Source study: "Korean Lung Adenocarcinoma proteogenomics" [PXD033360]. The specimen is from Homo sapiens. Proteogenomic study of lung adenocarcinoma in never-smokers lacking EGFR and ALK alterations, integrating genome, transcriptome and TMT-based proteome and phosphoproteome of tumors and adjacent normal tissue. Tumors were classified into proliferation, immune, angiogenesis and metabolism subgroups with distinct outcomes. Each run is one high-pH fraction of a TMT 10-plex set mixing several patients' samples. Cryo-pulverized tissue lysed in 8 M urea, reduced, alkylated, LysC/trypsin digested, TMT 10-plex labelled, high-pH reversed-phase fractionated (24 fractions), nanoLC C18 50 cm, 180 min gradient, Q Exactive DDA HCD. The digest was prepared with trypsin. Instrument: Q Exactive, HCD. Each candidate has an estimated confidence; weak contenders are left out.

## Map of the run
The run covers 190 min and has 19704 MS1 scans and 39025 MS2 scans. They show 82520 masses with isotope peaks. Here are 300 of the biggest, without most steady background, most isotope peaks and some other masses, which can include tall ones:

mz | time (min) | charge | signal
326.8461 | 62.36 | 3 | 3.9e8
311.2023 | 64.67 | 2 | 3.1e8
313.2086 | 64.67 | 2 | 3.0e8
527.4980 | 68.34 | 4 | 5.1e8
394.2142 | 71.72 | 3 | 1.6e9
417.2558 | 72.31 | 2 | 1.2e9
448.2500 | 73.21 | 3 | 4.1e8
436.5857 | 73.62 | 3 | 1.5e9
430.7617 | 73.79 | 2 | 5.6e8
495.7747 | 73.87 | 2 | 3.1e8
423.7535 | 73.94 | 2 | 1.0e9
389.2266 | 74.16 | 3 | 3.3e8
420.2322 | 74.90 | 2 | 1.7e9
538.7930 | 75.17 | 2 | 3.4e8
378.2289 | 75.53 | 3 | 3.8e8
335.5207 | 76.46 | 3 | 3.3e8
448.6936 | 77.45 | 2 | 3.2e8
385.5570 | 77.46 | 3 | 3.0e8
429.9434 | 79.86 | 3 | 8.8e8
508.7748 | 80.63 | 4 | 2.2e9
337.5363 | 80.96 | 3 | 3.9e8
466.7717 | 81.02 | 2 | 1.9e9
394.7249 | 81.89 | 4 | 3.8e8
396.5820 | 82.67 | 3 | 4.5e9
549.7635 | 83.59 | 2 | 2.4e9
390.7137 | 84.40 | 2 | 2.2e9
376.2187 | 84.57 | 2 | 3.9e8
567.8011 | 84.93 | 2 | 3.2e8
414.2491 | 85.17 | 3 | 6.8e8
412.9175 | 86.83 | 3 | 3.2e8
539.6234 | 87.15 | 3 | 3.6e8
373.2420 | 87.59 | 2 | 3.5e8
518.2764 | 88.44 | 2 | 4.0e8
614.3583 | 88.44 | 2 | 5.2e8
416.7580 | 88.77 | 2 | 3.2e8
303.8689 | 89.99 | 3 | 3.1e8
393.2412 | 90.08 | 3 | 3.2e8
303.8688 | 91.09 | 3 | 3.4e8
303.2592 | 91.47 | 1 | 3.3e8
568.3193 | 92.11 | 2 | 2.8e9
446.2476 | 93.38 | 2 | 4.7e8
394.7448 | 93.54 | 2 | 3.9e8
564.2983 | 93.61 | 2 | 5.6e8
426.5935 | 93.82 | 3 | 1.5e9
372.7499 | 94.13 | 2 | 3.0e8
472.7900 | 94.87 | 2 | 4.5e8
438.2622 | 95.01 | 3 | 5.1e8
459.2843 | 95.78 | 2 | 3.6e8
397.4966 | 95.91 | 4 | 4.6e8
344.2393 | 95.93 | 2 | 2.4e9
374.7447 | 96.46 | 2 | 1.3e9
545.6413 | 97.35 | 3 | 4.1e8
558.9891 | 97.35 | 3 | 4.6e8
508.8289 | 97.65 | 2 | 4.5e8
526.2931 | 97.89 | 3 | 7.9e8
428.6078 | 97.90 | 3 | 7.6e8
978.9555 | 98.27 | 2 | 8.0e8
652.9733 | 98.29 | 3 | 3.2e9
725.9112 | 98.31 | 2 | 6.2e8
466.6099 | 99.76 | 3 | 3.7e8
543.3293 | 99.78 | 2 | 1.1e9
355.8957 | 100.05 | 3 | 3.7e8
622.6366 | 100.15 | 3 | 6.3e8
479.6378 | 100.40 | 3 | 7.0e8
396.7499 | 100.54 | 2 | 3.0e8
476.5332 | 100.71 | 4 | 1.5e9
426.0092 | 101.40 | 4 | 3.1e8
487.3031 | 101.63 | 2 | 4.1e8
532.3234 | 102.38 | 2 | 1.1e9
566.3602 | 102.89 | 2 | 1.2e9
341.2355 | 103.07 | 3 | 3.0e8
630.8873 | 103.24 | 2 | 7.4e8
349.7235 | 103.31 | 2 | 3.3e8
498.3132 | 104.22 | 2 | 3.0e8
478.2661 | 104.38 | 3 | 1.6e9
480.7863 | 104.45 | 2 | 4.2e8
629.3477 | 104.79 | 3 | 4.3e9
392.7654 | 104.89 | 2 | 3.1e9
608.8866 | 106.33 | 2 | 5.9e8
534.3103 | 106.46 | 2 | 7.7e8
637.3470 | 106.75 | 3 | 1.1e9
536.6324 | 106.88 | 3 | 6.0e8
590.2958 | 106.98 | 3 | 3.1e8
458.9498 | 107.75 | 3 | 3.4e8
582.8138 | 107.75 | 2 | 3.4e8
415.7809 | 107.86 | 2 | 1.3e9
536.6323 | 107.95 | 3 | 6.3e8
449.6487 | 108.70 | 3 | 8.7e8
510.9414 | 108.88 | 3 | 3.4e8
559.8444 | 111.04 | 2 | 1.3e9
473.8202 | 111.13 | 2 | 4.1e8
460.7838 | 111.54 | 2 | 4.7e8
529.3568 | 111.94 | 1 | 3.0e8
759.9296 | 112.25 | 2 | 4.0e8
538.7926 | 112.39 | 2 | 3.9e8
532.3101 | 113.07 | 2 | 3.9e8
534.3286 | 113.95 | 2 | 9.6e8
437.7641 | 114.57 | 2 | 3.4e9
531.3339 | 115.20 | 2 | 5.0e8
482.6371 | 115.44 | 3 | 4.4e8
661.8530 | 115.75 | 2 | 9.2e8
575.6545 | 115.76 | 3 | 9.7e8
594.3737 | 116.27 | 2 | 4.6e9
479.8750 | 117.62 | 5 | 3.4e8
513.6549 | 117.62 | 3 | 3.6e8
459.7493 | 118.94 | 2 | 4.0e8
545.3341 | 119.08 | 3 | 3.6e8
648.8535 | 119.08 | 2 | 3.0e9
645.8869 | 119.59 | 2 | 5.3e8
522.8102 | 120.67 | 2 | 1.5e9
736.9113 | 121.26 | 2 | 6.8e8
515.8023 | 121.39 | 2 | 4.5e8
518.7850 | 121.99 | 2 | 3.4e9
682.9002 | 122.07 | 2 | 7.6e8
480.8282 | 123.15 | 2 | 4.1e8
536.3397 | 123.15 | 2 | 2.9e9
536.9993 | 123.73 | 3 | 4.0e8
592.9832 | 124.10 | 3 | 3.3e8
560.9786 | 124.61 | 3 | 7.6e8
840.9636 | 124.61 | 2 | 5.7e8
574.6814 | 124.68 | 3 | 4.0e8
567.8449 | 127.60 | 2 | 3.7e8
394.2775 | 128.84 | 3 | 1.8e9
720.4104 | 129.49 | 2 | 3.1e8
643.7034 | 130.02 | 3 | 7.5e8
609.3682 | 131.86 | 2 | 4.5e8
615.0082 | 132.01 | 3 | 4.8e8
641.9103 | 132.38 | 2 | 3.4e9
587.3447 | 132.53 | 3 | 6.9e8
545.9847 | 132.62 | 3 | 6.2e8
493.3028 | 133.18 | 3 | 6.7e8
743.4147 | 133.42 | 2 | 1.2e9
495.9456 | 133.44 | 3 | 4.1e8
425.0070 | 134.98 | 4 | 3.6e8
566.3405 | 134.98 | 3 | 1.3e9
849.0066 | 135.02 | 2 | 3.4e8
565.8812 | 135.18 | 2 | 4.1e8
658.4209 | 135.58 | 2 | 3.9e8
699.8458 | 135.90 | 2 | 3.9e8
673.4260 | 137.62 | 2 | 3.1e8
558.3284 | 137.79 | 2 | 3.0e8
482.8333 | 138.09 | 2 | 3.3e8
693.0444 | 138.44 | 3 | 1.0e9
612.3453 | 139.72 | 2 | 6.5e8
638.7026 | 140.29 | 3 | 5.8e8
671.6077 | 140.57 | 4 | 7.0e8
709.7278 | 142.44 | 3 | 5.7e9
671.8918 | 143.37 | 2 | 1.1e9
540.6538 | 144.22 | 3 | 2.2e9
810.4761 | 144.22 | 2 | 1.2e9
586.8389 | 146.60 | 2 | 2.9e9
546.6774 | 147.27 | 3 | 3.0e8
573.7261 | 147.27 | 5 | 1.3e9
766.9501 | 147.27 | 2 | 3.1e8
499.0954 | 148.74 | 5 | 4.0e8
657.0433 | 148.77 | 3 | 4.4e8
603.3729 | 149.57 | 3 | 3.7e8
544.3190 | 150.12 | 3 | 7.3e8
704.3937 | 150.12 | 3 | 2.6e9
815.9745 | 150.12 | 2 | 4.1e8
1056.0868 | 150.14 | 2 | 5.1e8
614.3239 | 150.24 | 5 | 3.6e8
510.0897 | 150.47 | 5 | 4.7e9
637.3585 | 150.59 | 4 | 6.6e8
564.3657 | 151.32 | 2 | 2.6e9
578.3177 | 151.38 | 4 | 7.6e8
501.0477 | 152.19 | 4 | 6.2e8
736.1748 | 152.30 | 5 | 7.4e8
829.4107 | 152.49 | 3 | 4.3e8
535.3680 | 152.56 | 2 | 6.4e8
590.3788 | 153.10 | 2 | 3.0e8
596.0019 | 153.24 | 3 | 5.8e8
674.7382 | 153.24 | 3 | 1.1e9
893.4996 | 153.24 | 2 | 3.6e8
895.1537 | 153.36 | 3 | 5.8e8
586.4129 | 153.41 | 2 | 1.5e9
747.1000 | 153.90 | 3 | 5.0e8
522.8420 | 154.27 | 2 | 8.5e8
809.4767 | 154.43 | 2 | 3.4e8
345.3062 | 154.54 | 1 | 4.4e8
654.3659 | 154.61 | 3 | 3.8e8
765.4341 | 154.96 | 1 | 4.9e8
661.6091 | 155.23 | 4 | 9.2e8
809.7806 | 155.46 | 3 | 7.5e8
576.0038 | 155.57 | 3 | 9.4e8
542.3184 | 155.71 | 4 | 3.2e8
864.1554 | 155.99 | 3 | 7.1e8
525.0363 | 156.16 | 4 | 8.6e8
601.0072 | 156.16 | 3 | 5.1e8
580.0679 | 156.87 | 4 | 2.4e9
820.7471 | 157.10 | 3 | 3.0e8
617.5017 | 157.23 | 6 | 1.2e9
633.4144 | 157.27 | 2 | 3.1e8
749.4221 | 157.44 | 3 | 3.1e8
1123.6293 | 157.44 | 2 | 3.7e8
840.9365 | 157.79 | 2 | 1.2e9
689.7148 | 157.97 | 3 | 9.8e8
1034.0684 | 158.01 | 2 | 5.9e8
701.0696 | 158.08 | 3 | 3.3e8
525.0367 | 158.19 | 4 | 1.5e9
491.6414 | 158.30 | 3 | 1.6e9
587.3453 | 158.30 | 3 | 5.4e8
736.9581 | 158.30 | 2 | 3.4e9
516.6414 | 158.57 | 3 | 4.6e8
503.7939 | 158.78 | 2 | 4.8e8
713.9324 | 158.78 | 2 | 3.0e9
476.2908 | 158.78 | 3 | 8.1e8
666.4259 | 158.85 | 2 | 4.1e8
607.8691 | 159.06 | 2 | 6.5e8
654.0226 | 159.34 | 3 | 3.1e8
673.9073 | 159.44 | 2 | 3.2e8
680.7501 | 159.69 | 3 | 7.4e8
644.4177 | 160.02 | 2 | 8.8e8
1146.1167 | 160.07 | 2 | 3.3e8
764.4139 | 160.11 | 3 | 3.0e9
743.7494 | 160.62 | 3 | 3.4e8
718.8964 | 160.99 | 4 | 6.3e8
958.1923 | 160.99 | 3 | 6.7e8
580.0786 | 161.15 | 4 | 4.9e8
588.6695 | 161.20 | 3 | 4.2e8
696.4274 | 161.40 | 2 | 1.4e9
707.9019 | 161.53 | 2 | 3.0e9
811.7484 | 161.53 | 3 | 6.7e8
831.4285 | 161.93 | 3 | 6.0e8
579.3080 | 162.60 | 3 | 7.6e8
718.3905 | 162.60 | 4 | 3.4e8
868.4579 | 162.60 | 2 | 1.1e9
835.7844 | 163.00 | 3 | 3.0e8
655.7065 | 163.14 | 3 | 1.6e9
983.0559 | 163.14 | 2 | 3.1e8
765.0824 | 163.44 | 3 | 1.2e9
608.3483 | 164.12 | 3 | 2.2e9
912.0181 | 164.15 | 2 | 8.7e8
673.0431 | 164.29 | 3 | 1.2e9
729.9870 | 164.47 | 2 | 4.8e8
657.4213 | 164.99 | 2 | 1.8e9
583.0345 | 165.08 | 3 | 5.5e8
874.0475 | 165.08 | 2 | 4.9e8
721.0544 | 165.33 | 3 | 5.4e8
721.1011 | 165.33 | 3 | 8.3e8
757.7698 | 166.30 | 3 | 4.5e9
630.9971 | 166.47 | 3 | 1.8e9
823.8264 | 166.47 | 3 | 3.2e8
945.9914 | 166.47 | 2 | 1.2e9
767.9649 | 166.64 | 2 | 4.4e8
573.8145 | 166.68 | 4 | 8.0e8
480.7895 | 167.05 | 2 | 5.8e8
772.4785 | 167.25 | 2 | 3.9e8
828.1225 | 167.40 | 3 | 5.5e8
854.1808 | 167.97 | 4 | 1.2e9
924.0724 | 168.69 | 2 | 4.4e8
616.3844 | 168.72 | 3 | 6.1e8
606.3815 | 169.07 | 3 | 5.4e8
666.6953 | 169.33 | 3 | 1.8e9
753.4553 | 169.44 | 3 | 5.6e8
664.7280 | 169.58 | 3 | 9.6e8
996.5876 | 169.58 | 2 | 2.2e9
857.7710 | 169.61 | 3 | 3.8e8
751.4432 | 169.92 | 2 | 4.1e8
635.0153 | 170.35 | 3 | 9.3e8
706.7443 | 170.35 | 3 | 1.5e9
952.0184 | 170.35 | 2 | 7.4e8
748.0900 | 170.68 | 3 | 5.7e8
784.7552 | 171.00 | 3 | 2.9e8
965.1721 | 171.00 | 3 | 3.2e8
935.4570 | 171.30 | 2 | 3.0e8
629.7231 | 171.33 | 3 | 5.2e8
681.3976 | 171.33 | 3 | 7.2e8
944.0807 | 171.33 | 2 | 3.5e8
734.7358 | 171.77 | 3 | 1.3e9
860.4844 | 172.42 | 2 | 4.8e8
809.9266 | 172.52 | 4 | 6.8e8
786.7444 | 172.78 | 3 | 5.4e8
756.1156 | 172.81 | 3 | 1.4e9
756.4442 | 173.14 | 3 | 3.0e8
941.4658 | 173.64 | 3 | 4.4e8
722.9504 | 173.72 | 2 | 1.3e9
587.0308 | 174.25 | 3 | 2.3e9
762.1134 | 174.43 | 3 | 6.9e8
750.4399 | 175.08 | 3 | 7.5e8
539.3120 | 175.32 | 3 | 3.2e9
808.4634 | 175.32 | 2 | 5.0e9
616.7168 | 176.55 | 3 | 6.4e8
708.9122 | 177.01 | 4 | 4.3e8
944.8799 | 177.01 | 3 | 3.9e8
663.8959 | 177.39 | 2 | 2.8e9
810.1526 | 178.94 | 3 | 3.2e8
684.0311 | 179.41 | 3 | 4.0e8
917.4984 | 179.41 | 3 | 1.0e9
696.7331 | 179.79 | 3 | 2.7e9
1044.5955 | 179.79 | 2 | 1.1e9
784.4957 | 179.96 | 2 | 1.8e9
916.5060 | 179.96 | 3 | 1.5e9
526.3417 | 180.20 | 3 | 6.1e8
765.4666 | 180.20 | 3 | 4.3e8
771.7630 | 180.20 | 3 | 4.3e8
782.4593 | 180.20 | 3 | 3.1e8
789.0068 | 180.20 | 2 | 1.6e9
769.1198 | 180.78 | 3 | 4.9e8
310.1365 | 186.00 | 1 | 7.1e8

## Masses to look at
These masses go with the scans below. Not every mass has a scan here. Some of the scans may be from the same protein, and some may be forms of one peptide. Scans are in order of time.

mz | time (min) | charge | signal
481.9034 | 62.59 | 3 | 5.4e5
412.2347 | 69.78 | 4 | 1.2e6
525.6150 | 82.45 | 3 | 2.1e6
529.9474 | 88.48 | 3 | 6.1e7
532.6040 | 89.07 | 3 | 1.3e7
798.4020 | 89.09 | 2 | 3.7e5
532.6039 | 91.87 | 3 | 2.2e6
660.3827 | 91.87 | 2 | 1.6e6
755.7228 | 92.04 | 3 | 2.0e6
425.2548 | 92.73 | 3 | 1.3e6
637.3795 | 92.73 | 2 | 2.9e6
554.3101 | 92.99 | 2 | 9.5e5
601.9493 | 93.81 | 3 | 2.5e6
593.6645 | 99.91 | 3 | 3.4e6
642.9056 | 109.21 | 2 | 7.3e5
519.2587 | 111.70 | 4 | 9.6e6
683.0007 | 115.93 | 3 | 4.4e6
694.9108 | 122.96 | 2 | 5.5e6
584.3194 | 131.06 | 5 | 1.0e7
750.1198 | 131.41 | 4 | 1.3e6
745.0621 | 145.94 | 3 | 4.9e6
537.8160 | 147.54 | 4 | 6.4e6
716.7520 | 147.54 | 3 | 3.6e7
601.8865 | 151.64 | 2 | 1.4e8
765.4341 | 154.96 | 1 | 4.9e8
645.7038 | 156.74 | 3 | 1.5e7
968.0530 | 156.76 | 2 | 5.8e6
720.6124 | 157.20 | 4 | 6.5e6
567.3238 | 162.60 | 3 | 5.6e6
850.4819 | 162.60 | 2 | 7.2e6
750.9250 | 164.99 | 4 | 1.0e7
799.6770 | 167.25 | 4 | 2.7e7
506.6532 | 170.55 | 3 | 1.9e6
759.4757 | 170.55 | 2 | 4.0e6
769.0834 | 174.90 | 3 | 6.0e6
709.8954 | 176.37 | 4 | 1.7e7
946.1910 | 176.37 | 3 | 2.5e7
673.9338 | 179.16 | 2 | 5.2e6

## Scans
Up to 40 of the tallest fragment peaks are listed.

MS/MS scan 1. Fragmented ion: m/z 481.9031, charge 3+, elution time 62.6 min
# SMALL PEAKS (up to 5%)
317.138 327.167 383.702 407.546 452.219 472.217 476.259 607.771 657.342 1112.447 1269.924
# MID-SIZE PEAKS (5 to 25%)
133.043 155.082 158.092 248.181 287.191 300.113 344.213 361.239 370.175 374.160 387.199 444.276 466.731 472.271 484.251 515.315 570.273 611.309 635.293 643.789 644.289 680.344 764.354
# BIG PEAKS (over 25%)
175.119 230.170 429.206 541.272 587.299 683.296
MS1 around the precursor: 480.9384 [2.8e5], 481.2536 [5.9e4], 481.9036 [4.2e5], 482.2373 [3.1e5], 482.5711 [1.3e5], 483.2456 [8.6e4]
Call: (+229.16)-GGQDC(+57.02)RGPPDR
Conf.: 0.99
Source protein: pre-mRNA 3' end processing protein WDR33 (WDR33, Q9C0J8)
Peaks accounted for: y1 +R 175.12, y3 +PD 387.20, y4 +P 484.25, y5 +G 541.27, y7^2+ +C(+57.02)R 429.21, b1 +(+229.16)-G 287.19, b2 +G 344.21, b3 +Q 472.27, b4 +D 587.30, b6^2+ +C(+57.02)R 452.22, b10^2+ 635.29, y1-NH3 158.09, y3-NH3 370.18, y6-NH3 680.34, b4-NH3 570.27, b7-NH3^2+ 472.22, a3 444.28, internal GP 155.08, internal C(+57.02)R 317.14, internal C(+57.02)RG 374.16, imm. C(cam) 133.04, tag ion 230.17

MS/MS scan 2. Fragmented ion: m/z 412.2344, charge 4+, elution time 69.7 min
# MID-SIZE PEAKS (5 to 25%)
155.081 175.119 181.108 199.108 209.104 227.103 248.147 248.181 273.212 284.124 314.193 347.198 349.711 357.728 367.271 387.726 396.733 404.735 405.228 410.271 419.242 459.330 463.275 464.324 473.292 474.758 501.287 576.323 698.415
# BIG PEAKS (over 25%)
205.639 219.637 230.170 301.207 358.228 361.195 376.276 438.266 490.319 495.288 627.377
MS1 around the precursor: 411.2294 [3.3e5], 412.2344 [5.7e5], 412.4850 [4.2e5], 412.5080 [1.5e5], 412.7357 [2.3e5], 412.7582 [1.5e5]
Call: (+229.16)-AHGPEVQAHNK(+229.16)
Conf.: 0.99
Source protein: Disks large homolog 5 (DLG5, Q8TDM6)
Peaks accounted for: y1 +K(+229.16) 376.28, y2 +N 490.32, y3 +H 627.38, y3^2+ 314.19, y4 +A 698.42, y4^2+ 349.71, y6^2+ +VQ 463.28, y8^2+ +PE 576.32, b1 +(+229.16)-A 301.21, b2 +H 438.27, b2^2+ 219.64, b3 +G 495.29, b3^2+ 248.15, b5^2+ +PE 361.20, b7^2+ +VQ 474.76, y2-NH3 473.29, y5-NH3^2+ 405.23, a1 273.21, a2 410.27, internal GP 155.08, internal AH-CO 181.11, internal PE-CO 199.11, internal AH 209.10, internal PE 227.10, internal GPE 284.12, tag ion 230.17

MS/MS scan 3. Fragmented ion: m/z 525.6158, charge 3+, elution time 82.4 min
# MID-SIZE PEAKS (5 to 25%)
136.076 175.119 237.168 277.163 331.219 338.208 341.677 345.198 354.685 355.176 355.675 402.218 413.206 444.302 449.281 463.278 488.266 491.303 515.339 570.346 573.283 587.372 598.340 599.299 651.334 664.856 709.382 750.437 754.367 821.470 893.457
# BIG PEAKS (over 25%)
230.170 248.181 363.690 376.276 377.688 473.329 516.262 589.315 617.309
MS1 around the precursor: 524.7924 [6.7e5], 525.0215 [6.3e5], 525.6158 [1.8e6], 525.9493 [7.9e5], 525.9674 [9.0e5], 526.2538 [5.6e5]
Call: (+229.16)-DGNTHAYNPK(+229.16)
Conf.: 0.99
Source protein: Microtubule-associated tumor suppressor 1 (MTUS1, Q9ULD2)
Peaks accounted for: y1 +K(+229.16) 376.28, y2 +P 473.33, y2^2+ 237.17, y3 +N 587.37, y4 +Y 750.44, y5 +A 821.47, b1 +(+229.16)-D 345.20, b2 +G 402.22, b3 +N 516.26, b4 +T 617.31, b5 +H 754.37, b5^2+ 377.69, b6^2+ +A 413.21, y3-NH3 570.35, b4-H2O 599.30, a3 488.27, a4 589.32, imm. Y 136.08, tag ion 230.17

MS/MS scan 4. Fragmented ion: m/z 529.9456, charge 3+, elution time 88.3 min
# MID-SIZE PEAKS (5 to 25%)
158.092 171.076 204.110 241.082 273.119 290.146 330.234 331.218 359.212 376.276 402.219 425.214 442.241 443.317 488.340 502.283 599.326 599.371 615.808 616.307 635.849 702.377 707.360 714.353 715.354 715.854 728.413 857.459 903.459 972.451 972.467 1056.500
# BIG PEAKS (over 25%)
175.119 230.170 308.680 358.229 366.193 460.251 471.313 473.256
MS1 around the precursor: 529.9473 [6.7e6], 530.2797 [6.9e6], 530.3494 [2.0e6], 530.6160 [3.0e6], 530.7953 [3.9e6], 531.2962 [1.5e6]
Call: (+229.16)-QLQEEDRGIDR
Conf.: 0.99
Source protein: Calcium uniporter protein, mitochondrial (MCU, Q8NE86)
Peaks accounted for: y1 +R 175.12, y2 +D 290.15, y4 +GI 460.25, y5^2+ +R 308.68, y6^2+ +D 366.19, y10^2+ 615.81, b1 +(+229.16)-Q 358.23, b2 +L 471.31, b3 +Q 599.37, b4 +E 728.41, b5 +E 857.46, b10^2+ 707.36, y1-NH3 158.09, y2-NH3 273.12, y4-H2O 442.24, y5-NH3 599.33, y6-NH3 714.35, a1 330.23, a2 443.32, tag ion 230.17, y10^2+ 13C 616.31

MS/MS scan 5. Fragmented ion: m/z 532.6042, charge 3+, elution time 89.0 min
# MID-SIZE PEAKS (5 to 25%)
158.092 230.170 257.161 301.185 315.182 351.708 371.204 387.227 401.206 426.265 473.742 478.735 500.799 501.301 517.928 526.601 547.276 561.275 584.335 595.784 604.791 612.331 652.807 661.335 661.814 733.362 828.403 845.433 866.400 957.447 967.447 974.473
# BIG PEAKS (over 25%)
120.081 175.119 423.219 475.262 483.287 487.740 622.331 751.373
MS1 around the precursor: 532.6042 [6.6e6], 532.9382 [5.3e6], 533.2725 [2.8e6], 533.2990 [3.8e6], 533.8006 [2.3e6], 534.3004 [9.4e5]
Call: (+229.16)-RGGETDEFSNVR
Conf.: 0.99
Source protein: Acyl-CoA-binding domain-containing protein 5 (ACBD5, Q5T8D3)
Peaks accounted for: y1 +R 175.12, y4 +SNV 475.26, y5 +F 622.33, y6 +E 751.37, y7 +D 866.40, y8 +T 967.45, b4^2+ 315.18, b6 +TD 845.43, b6^2+ 423.22, b7 +E 974.47, b7^2+ 487.74, b8^2+ +F 561.28, b9^2+ +S 604.79, b10^2+ +N 661.81, y1-NH3 158.09, y2-NH3 257.16, y3-NH3 371.20, y6-H2O 733.36, b2-NH3 426.27, b3-NH3 483.29, b4-NH3 612.33, b6-NH3 828.40, b7-NH3 957.45, b7-H2O^2+ 478.74, b9-H2O^2+ 595.78, b10-H2O^2+ 652.81, precursor-H2O^3+ 526.60, imm. F 120.08, tag ion 230.17

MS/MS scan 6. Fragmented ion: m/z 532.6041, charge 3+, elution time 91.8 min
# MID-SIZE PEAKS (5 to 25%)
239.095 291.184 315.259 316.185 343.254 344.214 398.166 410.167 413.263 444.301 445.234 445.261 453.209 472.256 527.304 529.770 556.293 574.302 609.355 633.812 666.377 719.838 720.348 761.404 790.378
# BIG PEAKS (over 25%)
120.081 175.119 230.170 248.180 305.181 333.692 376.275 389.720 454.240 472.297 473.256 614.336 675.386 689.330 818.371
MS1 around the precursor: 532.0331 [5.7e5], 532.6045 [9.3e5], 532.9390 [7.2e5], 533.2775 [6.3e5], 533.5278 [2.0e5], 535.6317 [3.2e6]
Call: (+229.16)-GGETDEFSNVRR
Conf.: 0.99
Source protein: Acyl-CoA-binding domain-containing protein 5 (ACBD5, Q5T8D3)
Peaks accounted for: y1 +R 175.12, y5^2+ 316.19, y6^2+ +F 389.72, y7^2+ +E 454.24, b2 +(+229.16)-GG 344.21, b3 +E 473.26, b4 +T 574.30, b5 +D 689.33, b6 +E 818.37, y3-NH3 413.26, y4-NH3 527.30, y5-NH3 614.34, y6-NH3 761.40, y7-H2O^2+ 445.23, b4-H2O 556.29, a3 445.26, a6 790.38, imm. F 120.08, tag ion 230.17

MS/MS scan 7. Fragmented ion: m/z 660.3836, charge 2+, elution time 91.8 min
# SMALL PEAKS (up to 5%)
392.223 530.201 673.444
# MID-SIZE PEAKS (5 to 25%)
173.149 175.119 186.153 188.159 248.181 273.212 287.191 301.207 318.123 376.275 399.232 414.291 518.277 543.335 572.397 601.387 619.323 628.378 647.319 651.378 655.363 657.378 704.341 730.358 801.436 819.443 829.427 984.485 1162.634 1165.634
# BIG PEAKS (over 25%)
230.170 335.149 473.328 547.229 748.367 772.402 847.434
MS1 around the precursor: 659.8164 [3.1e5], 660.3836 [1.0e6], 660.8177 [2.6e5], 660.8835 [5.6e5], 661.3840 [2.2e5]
Call: (+229.16)-GSGSETVPK(+229.16)
Conf.: 0.99
Source protein: Zinc finger CCCH-type with G patch domain-containing protein (ZGPAT, Q8N5A5)
Peaks accounted for: y1 +K(+229.16) 376.28, y2 +P 473.33, y3 +V 572.40, y4 +T 673.44, b1 +(+229.16)-G 287.19, b4 +SGS 518.28, b5 +E 647.32, b6 +T 748.37, b7 +V 847.43, b6-H2O 730.36, b7-H2O 829.43, a5 619.32, a7 819.44, precursor-H2O^2+ 651.38, tag ion 230.17

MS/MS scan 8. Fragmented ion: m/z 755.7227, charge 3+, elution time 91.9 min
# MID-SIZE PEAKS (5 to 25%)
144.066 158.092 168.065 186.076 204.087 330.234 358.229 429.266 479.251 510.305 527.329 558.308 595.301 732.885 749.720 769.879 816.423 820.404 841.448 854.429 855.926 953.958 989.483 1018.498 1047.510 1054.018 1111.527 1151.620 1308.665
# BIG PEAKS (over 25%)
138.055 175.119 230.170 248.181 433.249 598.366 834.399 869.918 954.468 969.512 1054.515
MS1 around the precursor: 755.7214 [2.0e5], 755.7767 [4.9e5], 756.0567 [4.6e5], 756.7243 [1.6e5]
Call: (+229.16)-QAEGGERGGGPAGAGGEAPAALR
Conf.: 0.99
Source protein: Exosome complex component MTR3 (EXOSC6, Q5RKV6)
Peaks accounted for: y1 +R 175.12, y5 527.33, y6 +A 598.37, y9 +GGE 841.45, y11 +GA 969.51, y16 1308.67, y17^2+ +R 732.89, y20^2+ +GGE 854.43, y22^2+ +AE 954.47, b1 +(+229.16)-Q 358.23, b2 +A 429.27, b3 +E 558.31, b7^2+ 479.25, b16^2+ 769.88, b17^2+ +E 834.40, b18^2+ +A 869.92, b20^2+ +PA 953.96, b21^2+ +A 989.48, y1-NH3 158.09, y5-NH3 510.31, b9-NH3 1054.52, b10-NH3 1111.53, a1 330.23, precursor-H2O^3+ 749.72, tag ion 230.17

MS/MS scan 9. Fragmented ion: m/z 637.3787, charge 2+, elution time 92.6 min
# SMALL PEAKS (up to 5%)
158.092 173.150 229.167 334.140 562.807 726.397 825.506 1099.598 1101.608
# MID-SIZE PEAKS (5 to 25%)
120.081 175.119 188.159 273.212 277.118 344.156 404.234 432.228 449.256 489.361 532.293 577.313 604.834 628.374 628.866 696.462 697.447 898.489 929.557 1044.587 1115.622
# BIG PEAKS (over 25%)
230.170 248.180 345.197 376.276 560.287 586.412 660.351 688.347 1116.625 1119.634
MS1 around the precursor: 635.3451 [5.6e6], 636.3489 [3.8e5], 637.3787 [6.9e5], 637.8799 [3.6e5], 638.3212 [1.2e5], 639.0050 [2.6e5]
Call: (+229.16)-DSQQPIK(+229.16)
Conf.: 0.99
Source protein: pre-mRNA 3' end processing protein WDR33 (WDR33, Q9C0J8)
Peaks accounted for: y1 +K(+229.16) 376.28, y2 +I 489.36, y3 +P 586.41, y6 +SQQ 929.56, b1 +(+229.16)-D 345.20, b2 +S 432.23, b3 +Q 560.29, b4 +Q 688.35, b6 +PI 898.49, y4-H2O 696.46, y4-NH3 697.45, y5-NH3 825.51, a2 404.23, a3 532.29, a4 660.35, precursor-H2O^2+ 628.37, precursor-NH3^2+ 628.87, internal SQQ 344.16, tag ion 230.17

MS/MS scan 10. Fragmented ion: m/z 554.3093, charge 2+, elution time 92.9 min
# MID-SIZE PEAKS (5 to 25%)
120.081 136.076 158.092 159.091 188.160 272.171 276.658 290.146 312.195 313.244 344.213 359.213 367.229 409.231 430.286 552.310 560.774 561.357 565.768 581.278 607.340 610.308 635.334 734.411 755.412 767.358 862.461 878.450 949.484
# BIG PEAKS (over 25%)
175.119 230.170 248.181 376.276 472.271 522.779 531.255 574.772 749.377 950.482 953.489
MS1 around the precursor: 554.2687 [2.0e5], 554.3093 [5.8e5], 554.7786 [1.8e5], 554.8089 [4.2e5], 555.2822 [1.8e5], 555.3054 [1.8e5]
Call: (+229.16)-NQYNLAR
Conf.: 0.98
Source protein: Ubiquitin-conjugating enzyme E2 Q2 (UBE2Q2, Q8WVN8)
Peaks accounted for: y1 +R 175.12, b1 +(+229.16)-N 344.21, b2 +Q 472.27, b3 +Y 635.33, b4 +N 749.38, b5 +L 862.46, y1-NH3 158.09, a3 607.34, imm. Y 136.08, tag ion 230.17

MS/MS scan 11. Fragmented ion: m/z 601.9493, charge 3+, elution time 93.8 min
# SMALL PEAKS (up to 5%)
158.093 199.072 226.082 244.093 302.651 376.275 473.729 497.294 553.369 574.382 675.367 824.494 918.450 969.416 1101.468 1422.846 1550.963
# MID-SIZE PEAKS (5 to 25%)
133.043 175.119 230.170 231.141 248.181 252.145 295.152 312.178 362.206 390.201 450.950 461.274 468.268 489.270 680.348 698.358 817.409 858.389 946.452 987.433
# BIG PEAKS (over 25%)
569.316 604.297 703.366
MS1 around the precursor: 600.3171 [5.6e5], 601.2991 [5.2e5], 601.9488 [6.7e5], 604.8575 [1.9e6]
Call: (+229.16)-C(+57.02)VDVNEC(+57.02)ETGVHR
Conf.: 0.99
Source protein: Fibulin-2 (FBLN2, P98095)
Peaks accounted for: y1 +R 175.12, y2 +H 312.18, y4 +GV 468.27, y5 +T 569.32, y6 +E 698.36, y7 +C(+57.02) 858.39, y8 +E 987.43, y9 +N 1101.47, b1 +(+229.16)-C(+57.02) 390.20, b2 +V 489.27, b3 +D 604.30, b4 +V 703.37, b5 +N 817.41, b6 +E 946.45, y1-NH3 158.09, y2-NH3 295.15, y6-H2O 680.35, y8-H2O 969.42, a1 362.21, a2 461.27, a4 675.37, a6 918.45, internal NE-H2O 226.08, internal NE 244.09, imm. C(cam) 133.04, tag ion 230.17

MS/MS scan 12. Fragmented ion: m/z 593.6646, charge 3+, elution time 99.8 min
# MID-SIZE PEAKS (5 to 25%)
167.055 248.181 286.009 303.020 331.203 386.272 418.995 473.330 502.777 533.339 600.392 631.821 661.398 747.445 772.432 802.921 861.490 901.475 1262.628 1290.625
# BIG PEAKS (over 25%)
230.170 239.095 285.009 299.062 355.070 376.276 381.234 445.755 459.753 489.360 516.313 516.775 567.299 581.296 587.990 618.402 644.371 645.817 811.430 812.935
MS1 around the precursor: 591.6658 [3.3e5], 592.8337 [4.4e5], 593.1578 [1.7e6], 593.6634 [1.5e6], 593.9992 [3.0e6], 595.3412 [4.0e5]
Call: (+229.16)-RFQQENEELK(+229.16)
Conf.: 0.99
Source protein: Microtubule-associated tumor suppressor 1 (MTUS1, Q9ULD2)
Peaks accounted for: y1 +K(+229.16) 376.28, y2 +L 489.36, y3 +E 618.40, y4 +E 747.45, y5 +N 861.49, b1 +(+229.16)-R 386.27, b2 +F 533.34, b3 +Q 661.40, b3^2+ 331.20, b5^2+ +QE 459.75, b6^2+ +N 516.78, b7^2+ +E 581.30, b8 +E 1290.63, b8^2+ 645.82, y3-H2O 600.39, b2-NH3 516.31, b3-NH3 644.37, b4-NH3 772.43, b5-NH3 901.48, a8 1262.63, precursor-NH3^3+ 587.99, tag ion 230.17

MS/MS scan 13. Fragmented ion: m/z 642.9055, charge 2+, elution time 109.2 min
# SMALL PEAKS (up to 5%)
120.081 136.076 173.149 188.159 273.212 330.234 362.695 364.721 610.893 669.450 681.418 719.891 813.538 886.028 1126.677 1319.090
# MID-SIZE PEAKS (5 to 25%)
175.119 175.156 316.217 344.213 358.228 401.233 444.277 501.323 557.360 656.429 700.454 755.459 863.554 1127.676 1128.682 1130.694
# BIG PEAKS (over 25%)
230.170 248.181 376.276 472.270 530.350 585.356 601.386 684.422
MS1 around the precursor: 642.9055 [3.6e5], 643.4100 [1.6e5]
Call: (+229.16)-NGAIVAPGK(+229.16)
Conf.: 0.99
Source protein: Trinucleotide repeat-containing gene 6B protein (TNRC6B, Q9UPQ9)
Peaks accounted for: y1 +K(+229.16) 376.28, y3 +PG 530.35, y4 +A 601.39, y5 +V 700.45, y6 +I 813.54, b1 +(+229.16)-N 344.21, b2 +G 401.23, b3 +A 472.27, b4 +I 585.36, b5 +V 684.42, b6 +A 755.46, a1 316.22, a3 444.28, a4 557.36, a5 656.43, tag ion 230.17

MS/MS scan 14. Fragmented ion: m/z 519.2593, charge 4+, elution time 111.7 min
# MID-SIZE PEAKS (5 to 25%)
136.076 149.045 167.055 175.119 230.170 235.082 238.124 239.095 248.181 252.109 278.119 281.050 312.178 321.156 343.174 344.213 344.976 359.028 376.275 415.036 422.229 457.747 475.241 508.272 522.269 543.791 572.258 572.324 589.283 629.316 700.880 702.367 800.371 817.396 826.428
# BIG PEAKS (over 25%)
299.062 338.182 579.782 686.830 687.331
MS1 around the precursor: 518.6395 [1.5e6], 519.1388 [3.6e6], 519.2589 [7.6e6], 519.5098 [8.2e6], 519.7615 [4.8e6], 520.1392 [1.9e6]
Call: (+229.16)-NLDRDAEDVDLNHYR
Conf.: 0.99
Source protein: Protein phosphatase 1 regulatory subunit 7 (PPP1R7, Q15435)
Peaks accounted for: y1 +R 175.12, y2 +Y 338.18, y3 +H 475.24, y3^2+ 238.12, y4 +N 589.28, y5 +L 702.37, y6 +D 817.40, b1 +(+229.16)-N 344.21, b3 +LD 572.32, b5^2+ +RD 422.23, b6^2+ +A 457.75, b7^2+ +E 522.27, b8^2+ +D 579.78, b9^2+ +V 629.32, b10^2+ +D 686.83, y2-NH3 321.16, y4-NH3 572.26, y5-NH3^2+ 343.17, y6-NH3 800.37, b5-NH3 826.43, internal NH 252.11, imm. Y 136.08, tag ion 230.17, b10^2+ 13C 687.33

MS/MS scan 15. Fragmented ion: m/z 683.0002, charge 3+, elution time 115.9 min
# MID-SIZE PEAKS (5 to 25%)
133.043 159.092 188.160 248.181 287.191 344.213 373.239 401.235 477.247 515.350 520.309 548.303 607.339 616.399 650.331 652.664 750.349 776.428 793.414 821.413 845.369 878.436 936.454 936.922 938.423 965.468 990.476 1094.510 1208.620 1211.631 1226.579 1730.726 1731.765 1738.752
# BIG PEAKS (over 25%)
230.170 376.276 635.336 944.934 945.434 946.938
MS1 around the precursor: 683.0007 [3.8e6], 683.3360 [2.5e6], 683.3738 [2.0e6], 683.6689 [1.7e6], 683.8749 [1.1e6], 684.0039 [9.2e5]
Call: (+229.16)-GNFSWGSEC(+57.02)C(+57.02)TRK(+229.16)
Conf.: 0.99
Source protein: Small ribosomal subunit protein eS8 (RPS8, P62241)
Peaks accounted for: y1 +K(+229.16) 376.28, y5^2+ 477.25, y8 +GSE 1226.58, y10^2+ +SW 750.35, b1 +(+229.16)-G 287.19, b2 +N 401.24, b3 +F 548.30, b4 +S 635.34, b5 +W 821.41, b6 +G 878.44, b7 +S 965.47, b8 +E 1094.51, y2-NH3 515.35, y3-NH3 616.40, y4-NH3 776.43, y5-NH3 936.45, a2 373.24, a3 520.31, a4 607.34, a5 793.41, imm. C(cam) 133.04, imm. W 159.09, tag ion 230.17

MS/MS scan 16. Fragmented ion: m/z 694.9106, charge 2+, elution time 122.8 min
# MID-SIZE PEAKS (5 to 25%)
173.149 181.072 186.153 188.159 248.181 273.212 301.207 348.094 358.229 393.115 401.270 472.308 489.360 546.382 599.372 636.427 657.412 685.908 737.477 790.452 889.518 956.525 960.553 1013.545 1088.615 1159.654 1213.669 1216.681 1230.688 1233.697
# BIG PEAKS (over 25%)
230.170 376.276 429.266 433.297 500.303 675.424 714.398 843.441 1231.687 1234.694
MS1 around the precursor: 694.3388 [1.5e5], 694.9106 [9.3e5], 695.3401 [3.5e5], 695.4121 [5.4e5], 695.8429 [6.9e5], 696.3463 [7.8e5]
Call: (+229.16)-AGAAVDELGK(+229.16)
Conf.: 0.99
Source protein: Phosphatidylethanolamine-binding protein 1 (PEBP1, P30086)
Peaks accounted for: y1 +K(+229.16) 376.28, y2 +G 433.30, y3 +L 546.38, y4 +E 675.42, y5 +D 790.45, y6 +V 889.52, y7 +A 960.55, y9 +GA 1088.62, b1 +(+229.16)-A 301.21, b2 +G 358.23, b3 +A 429.27, b4 +A 500.30, b5 +V 599.37, b6 +D 714.40, b7 +E 843.44, b8 +L 956.53, b9 +G 1013.55, y4-H2O 657.41, a1 273.21, a3 401.27, a4 472.31, precursor-H2O^2+ 685.91, tag ion 230.17

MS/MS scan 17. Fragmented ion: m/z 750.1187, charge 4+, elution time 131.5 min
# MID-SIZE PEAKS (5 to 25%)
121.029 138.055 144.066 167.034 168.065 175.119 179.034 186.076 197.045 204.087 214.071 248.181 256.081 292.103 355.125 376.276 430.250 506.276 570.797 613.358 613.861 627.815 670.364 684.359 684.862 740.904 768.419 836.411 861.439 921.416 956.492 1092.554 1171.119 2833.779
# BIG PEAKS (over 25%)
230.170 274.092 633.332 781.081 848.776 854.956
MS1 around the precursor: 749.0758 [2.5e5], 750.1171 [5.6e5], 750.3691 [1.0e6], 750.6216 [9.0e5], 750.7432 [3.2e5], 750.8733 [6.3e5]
Call: (+229.16)-AEAGARPEENLILDAQATSR + O-linked sugar of composition HexNAc1Hex1NeuAc1 (+656.228 Da) (site open)
Conf.: 0.90
Source protein: Fibulin-2 (FBLN2, P98095)
Peaks accounted for: y1 +R 175.12, y6 633.33, y8 +LD 861.44, y18^2+ 956.49, b2 +(+229.16)-AE 430.25, b8^2+ 506.28, b9^2+ +E 570.80, b10^2+ +N 627.82, b11^2+ +L 684.36, b12^2+ +I 740.90, b14^2+ +LD 854.96, b6-NH3 768.42, HexNAc fragment oxonium 138.06, HexNAc fragment oxonium 144.07, HexNAc-2H2O oxonium 168.07, HexNAc-H2O oxonium 186.08, HexNAc oxonium 204.09, NeuAc-H2O oxonium 274.09, NeuAc oxonium 292.10, Y0^3+ 781.08, Y1^3+ 848.78, Y0^2+ 1171.12, tag ion 230.17, b11^2+ 13C 684.86

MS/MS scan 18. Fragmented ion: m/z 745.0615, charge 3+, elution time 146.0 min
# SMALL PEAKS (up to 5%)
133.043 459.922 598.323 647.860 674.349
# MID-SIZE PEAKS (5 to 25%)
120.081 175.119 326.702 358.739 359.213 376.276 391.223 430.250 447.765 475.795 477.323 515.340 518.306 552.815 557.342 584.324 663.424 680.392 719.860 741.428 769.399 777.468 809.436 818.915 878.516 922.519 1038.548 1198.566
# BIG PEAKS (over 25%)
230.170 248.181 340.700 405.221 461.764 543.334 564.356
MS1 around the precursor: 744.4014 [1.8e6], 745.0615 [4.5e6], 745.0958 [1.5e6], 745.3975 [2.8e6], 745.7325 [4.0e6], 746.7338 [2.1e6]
Call: (+229.16)-EALHELLC(+57.02)C(+57.02)TNVSTK(+229.16)
Conf.: 0.99
Source protein: Integrator complex subunit 4 (INTS4, Q96HW7)
Peaks accounted for: y1 +K(+229.16) 376.28, y2 +T 477.32, y3 +S 564.36, y4 +V 663.42, y5 +N 777.47, y6 +T 878.52, y7 +C(+57.02) 1038.55, y8 +C(+57.02) 1198.57, b1 +(+229.16)-E 359.21, b2 +A 430.25, b3 +L 543.33, b4 +H 680.39, b4^2+ 340.70, b5 +E 809.44, b5^2+ 405.22, b6 +L 922.52, b6^2+ 461.76, b7^2+ +L 518.31, b8^2+ +C(+57.02) 598.32, b10-H2O^2+ 719.86, a3 515.34, imm. C(cam) 133.04, tag ion 230.17

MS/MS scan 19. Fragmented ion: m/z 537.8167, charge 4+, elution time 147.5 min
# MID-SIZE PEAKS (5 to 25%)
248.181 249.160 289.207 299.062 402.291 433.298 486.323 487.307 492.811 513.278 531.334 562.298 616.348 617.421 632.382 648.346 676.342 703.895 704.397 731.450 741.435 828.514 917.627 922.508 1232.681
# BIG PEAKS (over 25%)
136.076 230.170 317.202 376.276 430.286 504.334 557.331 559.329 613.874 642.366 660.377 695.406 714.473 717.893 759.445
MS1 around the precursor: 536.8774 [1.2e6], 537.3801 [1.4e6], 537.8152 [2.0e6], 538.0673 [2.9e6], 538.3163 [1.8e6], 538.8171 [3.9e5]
Call: (+229.16)-SLETVYLERNPLQK(+229.16)
Conf.: 0.99
Source protein: Protein phosphatase 1 regulatory subunit 7 (PPP1R7, Q15435)
Peaks accounted for: y1 +K(+229.16) 376.28, y2 +Q 504.33, y3 +L 617.42, y4 +P 714.47, y5 +N 828.51, y6^2+ +R 492.81, y7^2+ +E 557.33, y8^2+ +L 613.87, y9^2+ +Y 695.41, b1 +(+229.16)-S 317.20, b2 +L 430.29, b3 +E 559.33, b4 +T 660.38, b5 +V 759.45, b6 +Y 922.51, b10^2+ 717.89, y2-H2O 486.32, y2-NH3 487.31, b4-H2O 642.37, b5-H2O 741.44, a1 289.21, a2 402.29, a3 531.33, a4 632.38, a5 731.45, internal LERN 513.28, internal YLER 562.30, imm. Y 136.08, tag ion 230.17

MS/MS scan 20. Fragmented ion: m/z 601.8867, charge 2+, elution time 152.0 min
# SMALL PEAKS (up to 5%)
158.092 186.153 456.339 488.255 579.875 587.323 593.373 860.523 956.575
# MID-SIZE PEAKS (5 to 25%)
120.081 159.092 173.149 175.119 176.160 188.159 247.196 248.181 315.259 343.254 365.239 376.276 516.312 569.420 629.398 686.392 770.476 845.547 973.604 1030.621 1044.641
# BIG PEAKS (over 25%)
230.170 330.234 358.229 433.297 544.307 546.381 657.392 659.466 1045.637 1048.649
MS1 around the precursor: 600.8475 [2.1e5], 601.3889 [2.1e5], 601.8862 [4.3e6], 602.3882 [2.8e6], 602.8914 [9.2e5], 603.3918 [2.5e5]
Call: no confident match

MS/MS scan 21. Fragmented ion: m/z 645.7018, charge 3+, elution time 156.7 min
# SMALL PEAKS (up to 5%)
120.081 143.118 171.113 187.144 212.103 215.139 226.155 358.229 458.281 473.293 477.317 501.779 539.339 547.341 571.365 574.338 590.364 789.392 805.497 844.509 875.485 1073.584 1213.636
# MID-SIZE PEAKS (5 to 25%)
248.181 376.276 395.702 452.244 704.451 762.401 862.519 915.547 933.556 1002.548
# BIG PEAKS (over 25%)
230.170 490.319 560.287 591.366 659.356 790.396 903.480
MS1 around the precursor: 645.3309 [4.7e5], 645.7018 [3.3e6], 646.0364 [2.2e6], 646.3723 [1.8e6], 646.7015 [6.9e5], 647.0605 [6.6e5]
Call: (+229.16)-QSDVMIVAGTLTNK(+229.16)
Conf.: 0.99
Source protein: NADH dehydrogenase [ubiquinone] iron-sulfur protein 7, mitochondrial (NDUFS7, O75251)
Peaks accounted for: y1 +K(+229.16) 376.28, y2 +N 490.32, y3 +T 591.37, y4 +L 704.45, y5 +T 805.50, y6 +G 862.52, y7 +A 933.56, b1 +(+229.16)-Q 358.23, b3 +SD 560.29, b4 +V 659.36, b5 +M 790.40, b6 +I 903.48, b7 +V 1002.55, b8 +A 1073.58, y2-NH3 473.29, y3-NH3 574.34, y6-H2O 844.51, y7-H2O 915.55, y7-H2O^2+ 458.28, b10-H2O 1213.64, a5 762.40, a6 875.49, internal VA-CO 143.12, internal VA 171.11, internal TL-CO 187.14, internal TL 215.14, tag ion 230.17

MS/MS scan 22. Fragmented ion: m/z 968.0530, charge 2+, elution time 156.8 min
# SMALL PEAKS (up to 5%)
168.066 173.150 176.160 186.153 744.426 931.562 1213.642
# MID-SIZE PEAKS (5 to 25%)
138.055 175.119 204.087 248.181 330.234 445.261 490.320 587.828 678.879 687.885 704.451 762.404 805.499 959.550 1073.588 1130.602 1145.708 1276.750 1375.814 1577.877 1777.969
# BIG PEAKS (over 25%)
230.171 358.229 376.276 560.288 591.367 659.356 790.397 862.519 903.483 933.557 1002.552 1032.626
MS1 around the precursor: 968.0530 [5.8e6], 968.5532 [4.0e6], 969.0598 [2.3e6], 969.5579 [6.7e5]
The same neutral mass as scan 21, at another charge and at about the same time. The peaks in common include that scan's b8, y1, y2, y3, y4, y5, y6 and y7.
Call: (+229.16)-QSDVMIVAGTLTNK(+229.16)
Conf.: 0.99
Source protein: NADH dehydrogenase [ubiquinone] iron-sulfur protein 7, mitochondrial (NDUFS7, O75251)
Peaks accounted for: y1 +K(+229.16) 376.28, y2 +N 490.32, y3 +T 591.37, y4 +L 704.45, y5 +T 805.50, y6 +G 862.52, y7 +A 933.56, y8 +V 1032.63, y9 +I 1145.71, y10 +M 1276.75, y11 +V 1375.81, y13 +SD 1577.88, b1 +(+229.16)-Q 358.23, b2 +S 445.26, b3 +D 560.29, b4 +V 659.36, b5 +M 790.40, b6 +I 903.48, b7 +V 1002.55, b8 +A 1073.59, b9 +G 1130.60, b10-H2O 1213.64, a1 330.23, a5 762.40, tag ion 230.17

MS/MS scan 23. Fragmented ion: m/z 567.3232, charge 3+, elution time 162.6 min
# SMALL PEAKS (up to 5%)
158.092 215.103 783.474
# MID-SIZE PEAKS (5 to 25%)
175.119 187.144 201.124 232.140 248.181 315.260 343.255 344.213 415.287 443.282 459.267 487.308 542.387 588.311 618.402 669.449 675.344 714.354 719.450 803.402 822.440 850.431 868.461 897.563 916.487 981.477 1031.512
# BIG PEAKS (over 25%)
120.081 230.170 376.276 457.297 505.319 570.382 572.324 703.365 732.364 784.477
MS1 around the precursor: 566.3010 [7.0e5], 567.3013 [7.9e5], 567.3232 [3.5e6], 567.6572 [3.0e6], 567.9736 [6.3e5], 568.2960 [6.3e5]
Call: (+229.16)-LNLVDLAGSENIGR
Conf.: 0.99
Source protein: Kinesin-like protein KIF11 (KIF11, P52732)
Peaks accounted for: y1 +R 175.12, y2 +G 232.14, y4 +NI 459.27, y5 +E 588.31, y6 +S 675.34, y7 +G 732.36, y8 +A 803.40, y9 +L 916.49, y10 +D 1031.51, b1 +(+229.16)-L 343.26, b2 +N 457.30, b3 +L 570.38, b4 +V 669.45, b5 +D 784.48, b6 +L 897.56, y1-NH3 158.09, y7-H2O 714.35, a1 315.26, a3 542.39, internal VD 215.10, tag ion 230.17

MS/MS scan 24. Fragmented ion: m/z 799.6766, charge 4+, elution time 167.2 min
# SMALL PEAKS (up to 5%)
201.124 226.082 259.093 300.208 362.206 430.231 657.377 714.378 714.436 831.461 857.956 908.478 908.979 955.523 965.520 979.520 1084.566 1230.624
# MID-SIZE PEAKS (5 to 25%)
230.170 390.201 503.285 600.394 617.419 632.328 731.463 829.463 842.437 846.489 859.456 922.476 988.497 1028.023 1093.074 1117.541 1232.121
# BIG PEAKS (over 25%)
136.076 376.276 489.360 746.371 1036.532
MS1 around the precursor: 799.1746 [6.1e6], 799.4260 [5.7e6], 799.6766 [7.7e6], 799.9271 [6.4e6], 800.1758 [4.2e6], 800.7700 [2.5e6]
Call: (+229.16)-C(+57.02)IENLEELQSLRELDLYDNQIK(+229.16) isolated at M+2
Conf.: 0.99
Source protein: Protein phosphatase 1 regulatory subunit 7 (PPP1R7, Q15435)
Peaks accounted for: y1 +K(+229.16) 376.28, y2 +I 489.36, y3 +Q 617.42, y4 +N 731.46, y5 +D 846.49, b1 +(+229.16)-C(+57.02) 390.20, b2 +I 503.29, b3 +E 632.33, b4 +N 746.37, b5 +L 859.46, b6 +E 988.50, b7 +E 1117.54, b8 +L 1230.62, b12^2+ 857.96, b13^2+ +E 922.48, b15^2+ +LD 1036.53, b16^2+ +L 1093.07, b18^2+ +YD 1232.12, y3-NH3 600.39, y4-NH3 714.44, y5-NH3 829.46, b15-NH3^2+ 1028.02, b16-NH3^2+ 1084.57, a1 362.21, a5 831.46, internal SL 201.12, internal EE 259.09, imm. Y 136.08, tag ion 230.17

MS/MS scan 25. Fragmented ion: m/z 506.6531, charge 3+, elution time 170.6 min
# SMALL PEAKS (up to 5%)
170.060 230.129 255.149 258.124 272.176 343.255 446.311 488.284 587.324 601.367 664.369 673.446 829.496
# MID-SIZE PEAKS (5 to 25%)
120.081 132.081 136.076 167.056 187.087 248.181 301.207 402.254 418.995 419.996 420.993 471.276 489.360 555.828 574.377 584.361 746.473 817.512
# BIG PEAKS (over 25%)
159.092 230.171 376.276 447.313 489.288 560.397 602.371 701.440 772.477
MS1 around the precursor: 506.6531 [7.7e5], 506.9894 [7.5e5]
Call: (+229.16)-ATSIVAWLAK(+229.16)
Conf.: 0.99
Source protein: Alpha-2-macroglobulin-like protein 1 (A2ML1, A8K2U0)
Peaks accounted for: y1 +K(+229.16) 376.28, y2 +A 447.31, y3 +L 560.40, y4 +W 746.47, y5 +A 817.51, b1 +(+229.16)-A 301.21, b2 +T 402.25, b3 +S 489.29, b4 +I 602.37, b5 +V 701.44, b6 +A 772.48, b3-H2O 471.28, b4-H2O 584.36, a4 574.38, a5 673.45, internal AW-CO 230.13, internal AW 258.12, imm. W 159.09, tag ion 230.17

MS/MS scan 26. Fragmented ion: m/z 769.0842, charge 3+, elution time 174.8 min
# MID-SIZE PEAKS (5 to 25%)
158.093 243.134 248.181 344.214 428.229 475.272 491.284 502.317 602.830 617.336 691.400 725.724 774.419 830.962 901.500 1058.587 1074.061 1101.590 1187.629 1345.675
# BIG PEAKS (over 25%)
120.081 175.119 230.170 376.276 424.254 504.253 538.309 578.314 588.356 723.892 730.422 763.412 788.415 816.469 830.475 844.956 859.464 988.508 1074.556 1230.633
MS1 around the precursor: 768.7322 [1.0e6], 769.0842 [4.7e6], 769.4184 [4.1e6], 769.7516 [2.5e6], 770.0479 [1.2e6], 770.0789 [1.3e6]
Call: (+229.16)-NFSLRLDELEELLTNNR
Conf.: 0.99
Source protein: NADH dehydrogenase [ubiquinone] iron-sulfur protein 2, mitochondrial (NDUFS2, O75306)
Peaks accounted for: y1 +R 175.12, y4 +TNN 504.25, y5 +L 617.34, y6 +L 730.42, y7 +E 859.46, y8 +E 988.51, y9 +L 1101.59, y10 +E 1230.63, b1 +(+229.16)-N 344.21, b2 +F 491.28, b3 +S 578.31, b4 +L 691.40, b5^2+ +R 424.25, b7^2+ +LD 538.31, b8^2+ +E 602.83, b10^2+ +LE 723.89, b11^2+ +E 788.42, b12^2+ +L 844.96, b13^2+ +L 901.50, y1-NH3 158.09, b5-NH3 830.48, b7-NH3 1058.59, b8-NH3 1187.63, precursor-NH3^3+ 763.41, internal EL 243.13, imm. F 120.08, tag ion 230.17

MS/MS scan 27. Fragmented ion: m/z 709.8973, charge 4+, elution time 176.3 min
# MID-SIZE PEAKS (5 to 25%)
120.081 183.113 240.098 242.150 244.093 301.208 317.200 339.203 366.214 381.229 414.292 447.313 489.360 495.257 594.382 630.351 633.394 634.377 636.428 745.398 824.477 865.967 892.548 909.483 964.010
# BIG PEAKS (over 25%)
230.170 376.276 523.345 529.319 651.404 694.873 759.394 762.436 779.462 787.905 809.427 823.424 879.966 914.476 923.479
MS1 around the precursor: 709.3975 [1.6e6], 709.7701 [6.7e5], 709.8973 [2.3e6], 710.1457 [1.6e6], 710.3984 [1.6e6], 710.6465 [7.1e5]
Call: (+229.16)-AIDALREFNEEGALSVLQQFK(+229.16)
Conf.: 0.99
Source protein: Heterogeneous nuclear ribonucleoprotein R (HNRNPR, O43390)
Peaks accounted for: y1 +K(+229.16) 376.28, y2 +F 523.35, y3 +Q 651.40, y4 +Q 779.46, y5 +L 892.55, b1 +(+229.16)-A 301.21, b2 +I 414.29, b3 +D 529.32, b9^2+ 630.35, b10^2+ +E 694.87, b11^2+ +E 759.39, b12^2+ +G 787.91, b13^2+ +A 823.42, b14^2+ +L 879.97, b15^2+ +S 923.48, y3-H2O 633.39, y3-NH3 634.38, y4-NH3 762.44, b15-H2O^2+ 914.48, b16-H2O^2+ 964.01, internal LQ 242.15, internal NE 244.09, imm. F 120.08, tag ion 230.17

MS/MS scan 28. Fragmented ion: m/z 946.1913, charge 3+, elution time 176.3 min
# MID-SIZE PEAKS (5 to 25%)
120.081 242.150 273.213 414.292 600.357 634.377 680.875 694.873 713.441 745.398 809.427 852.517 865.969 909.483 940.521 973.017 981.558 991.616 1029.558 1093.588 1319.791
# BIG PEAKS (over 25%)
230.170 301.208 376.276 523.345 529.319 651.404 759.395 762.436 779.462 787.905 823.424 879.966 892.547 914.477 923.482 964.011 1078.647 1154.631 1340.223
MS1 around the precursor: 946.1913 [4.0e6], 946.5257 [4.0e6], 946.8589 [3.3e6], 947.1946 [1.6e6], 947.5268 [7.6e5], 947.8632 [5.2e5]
The same neutral mass as scan 27, in a different charge state and at about the same time. Shared peaks include scan 27's b13^2+, b14^2+, b15^2+, y1, y2, y3, y4 and y5.
Call: (+229.16)-AIDALREFNEEGALSVLQQFK(+229.16)
Conf.: 0.99
Source protein: Heterogeneous nuclear ribonucleoprotein R (HNRNPR, O43390)
Peaks accounted for: y1 +K(+229.16) 376.28, y2 +F 523.35, y3 +Q 651.40, y4 +Q 779.46, y5 +L 892.55, y6 +V 991.62, y7 +S 1078.65, y10 +GAL 1319.79, y18^2+ 1154.63, b1 +(+229.16)-A 301.21, b2 +I 414.29, b3 +D 529.32, b4 +A 600.36, b5 +L 713.44, b10^2+ 694.87, b11^2+ +E 759.40, b12^2+ +G 787.91, b13^2+ +A 823.42, b14^2+ +L 879.97, b15^2+ +S 923.48, b16^2+ +V 973.02, b17^2+ +L 1029.56, b18^2+ +Q 1093.59, y3-NH3 634.38, y4-NH3 762.44, b6-NH3 852.52, b7-NH3 981.56, b15-H2O^2+ 914.48, b16-H2O^2+ 964.01, a1 273.21, precursor-NH3^3+ 940.52, internal LQ 242.15, imm. F 120.08, tag ion 230.17

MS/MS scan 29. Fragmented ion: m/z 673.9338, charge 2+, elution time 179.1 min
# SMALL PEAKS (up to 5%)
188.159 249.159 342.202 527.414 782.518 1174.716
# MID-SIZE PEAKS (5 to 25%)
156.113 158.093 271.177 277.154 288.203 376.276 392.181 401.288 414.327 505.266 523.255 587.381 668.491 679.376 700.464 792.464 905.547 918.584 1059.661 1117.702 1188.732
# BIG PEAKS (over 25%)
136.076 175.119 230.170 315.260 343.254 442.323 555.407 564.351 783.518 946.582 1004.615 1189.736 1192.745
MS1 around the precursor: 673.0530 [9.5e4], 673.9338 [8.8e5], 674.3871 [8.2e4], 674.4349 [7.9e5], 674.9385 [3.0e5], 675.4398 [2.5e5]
Call: (+229.16)-LVILDYIIR
Conf.: 0.99
Source protein: Phosphatidylinositol 4-kinase type 2-beta (PI4K2B, Q8TCG2)
Peaks accounted for: y1 +R 175.12, y2 +I 288.20, y3 +I 401.29, y4 +Y 564.35, y5 +D 679.38, y6 +L 792.46, y7 +I 905.55, y8 +V 1004.62, b1 +(+229.16)-L 343.25, b2 +V 442.32, b3 +I 555.41, b4 +L 668.49, b5 +D 783.52, b6 +Y 946.58, b7 +I 1059.66, y1-NH3 158.09, y2-NH3 271.18, a1 315.26, a2 414.33, a3 527.41, a6 918.58, internal YI-CO 249.16, internal YI 277.15, internal ILD 342.20, internal LDY 392.18, internal ILDY 505.27, imm. Y 136.08, tag ion 230.17

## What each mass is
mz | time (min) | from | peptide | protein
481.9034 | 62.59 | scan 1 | (+229.16)-GGQDC(+57.02)RGPPDR | WDR33
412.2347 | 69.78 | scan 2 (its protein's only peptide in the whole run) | (+229.16)-AHGPEVQAHNK(+229.16) | DLG5 (rests on one peptide)
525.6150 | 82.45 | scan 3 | (+229.16)-DGNTHAYNPK(+229.16) | MTUS1
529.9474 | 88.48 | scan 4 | (+229.16)-QLQEEDRGIDR | MCU
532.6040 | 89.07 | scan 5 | (+229.16)-RGGETDEFSNVR | ACBD5
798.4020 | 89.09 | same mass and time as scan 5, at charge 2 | (+229.16)-RGGETDEFSNVR | ACBD5
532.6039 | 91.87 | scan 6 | (+229.16)-GGETDEFSNVRR | ACBD5
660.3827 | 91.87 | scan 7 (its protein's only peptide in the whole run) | (+229.16)-GSGSETVPK(+229.16) | ZGPAT (rests on one peptide)
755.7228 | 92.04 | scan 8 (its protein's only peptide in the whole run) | (+229.16)-QAEGGERGGGPAGAGGEAPAALR | EXOSC6 (rests on one peptide)
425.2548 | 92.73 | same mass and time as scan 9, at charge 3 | (+229.16)-DSQQPIK(+229.16) | WDR33
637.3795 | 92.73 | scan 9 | (+229.16)-DSQQPIK(+229.16) | WDR33
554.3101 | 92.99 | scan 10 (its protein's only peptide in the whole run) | (+229.16)-NQYNLAR | UBE2Q2 (rests on one peptide)
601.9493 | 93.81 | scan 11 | (+229.16)-C(+57.02)VDVNEC(+57.02)ETGVHR | FBLN2
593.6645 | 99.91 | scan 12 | (+229.16)-RFQQENEELK(+229.16) | MTUS1
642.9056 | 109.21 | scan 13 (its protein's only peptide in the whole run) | (+229.16)-NGAIVAPGK(+229.16) | TNRC6B (rests on one peptide)
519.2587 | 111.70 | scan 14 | (+229.16)-NLDRDAEDVDLNHYR | PPP1R7
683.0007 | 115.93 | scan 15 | (+229.16)-GNFSWGSEC(+57.02)C(+57.02)TRK(+229.16) | RPS8
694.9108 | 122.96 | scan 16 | (+229.16)-AGAAVDELGK(+229.16) | PEBP1
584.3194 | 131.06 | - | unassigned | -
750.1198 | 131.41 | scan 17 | (+229.16)-AEAGARPEENLILDAQATSR and O-linked sugar of composition HexNAc1Hex1NeuAc1 (+656.228 Da), position not fixed by the fragments | FBLN2
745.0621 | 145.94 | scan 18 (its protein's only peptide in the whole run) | (+229.16)-EALHELLC(+57.02)C(+57.02)TNVSTK(+229.16) | INTS4 (rests on one peptide)
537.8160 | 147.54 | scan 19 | (+229.16)-SLETVYLERNPLQK(+229.16) | PPP1R7
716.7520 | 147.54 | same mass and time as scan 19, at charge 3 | (+229.16)-SLETVYLERNPLQK(+229.16) | PPP1R7
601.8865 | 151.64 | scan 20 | unassigned | -
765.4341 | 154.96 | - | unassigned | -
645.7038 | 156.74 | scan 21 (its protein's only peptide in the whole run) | (+229.16)-QSDVMIVAGTLTNK(+229.16) | NDUFS7 (rests on one peptide)
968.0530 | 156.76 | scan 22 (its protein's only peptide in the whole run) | (+229.16)-QSDVMIVAGTLTNK(+229.16) | NDUFS7 (rests on one peptide)
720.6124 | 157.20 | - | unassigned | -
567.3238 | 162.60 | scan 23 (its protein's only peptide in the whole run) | (+229.16)-LNLVDLAGSENIGR | KIF11 (rests on one peptide)
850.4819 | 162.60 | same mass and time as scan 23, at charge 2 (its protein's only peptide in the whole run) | (+229.16)-LNLVDLAGSENIGR | KIF11 (rests on one peptide)
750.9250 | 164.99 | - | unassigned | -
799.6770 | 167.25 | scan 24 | (+229.16)-C(+57.02)IENLEELQSLRELDLYDNQIK(+229.16) isolated at M+2 | PPP1R7
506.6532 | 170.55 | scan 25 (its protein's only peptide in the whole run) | (+229.16)-ATSIVAWLAK(+229.16) | A2ML1 (rests on one peptide)
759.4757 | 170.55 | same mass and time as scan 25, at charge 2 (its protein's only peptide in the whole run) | (+229.16)-ATSIVAWLAK(+229.16) | A2ML1 (rests on one peptide)
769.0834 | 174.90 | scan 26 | (+229.16)-NFSLRLDELEELLTNNR | NDUFS2
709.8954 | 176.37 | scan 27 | (+229.16)-AIDALREFNEEGALSVLQQFK(+229.16) | HNRNPR
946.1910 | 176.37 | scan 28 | (+229.16)-AIDALREFNEEGALSVLQQFK(+229.16) | HNRNPR
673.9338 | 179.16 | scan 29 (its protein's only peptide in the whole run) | (+229.16)-LVILDYIIR | PI4K2B (rests on one peptide)

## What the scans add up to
- Scans 1 and 9: 2 peptides of pre-mRNA 3' end processing protein WDR33 (WDR33, Q9C0J8). These scans cover residues 265-271 and 992-1002 of its 1336 residues.
- Scans 3 and 12: 2 peptides of Microtubule-associated tumor suppressor 1 (MTUS1, Q9ULD2). These scans cover residues 23-32 and 1180-1189 of its 1270 residues.
- Scans 5 and 6: 2 peptides of Acyl-CoA-binding domain-containing protein 5 (ACBD5, Q5T8D3). These scans cover residues 396-408 of its 534 residues.
- Scans 11 and 17: 2 peptides of Fibulin-2 (FBLN2, P98095). These scans cover residues 330-349 and 856-868 of its 1184 residues.
- Scans 14, 19 and 24: 3 peptides of Protein phosphatase 1 regulatory subunit 7 (PPP1R7, Q15435). These scans cover residues 73-87, 112-133 and 322-335 of its 360 residues.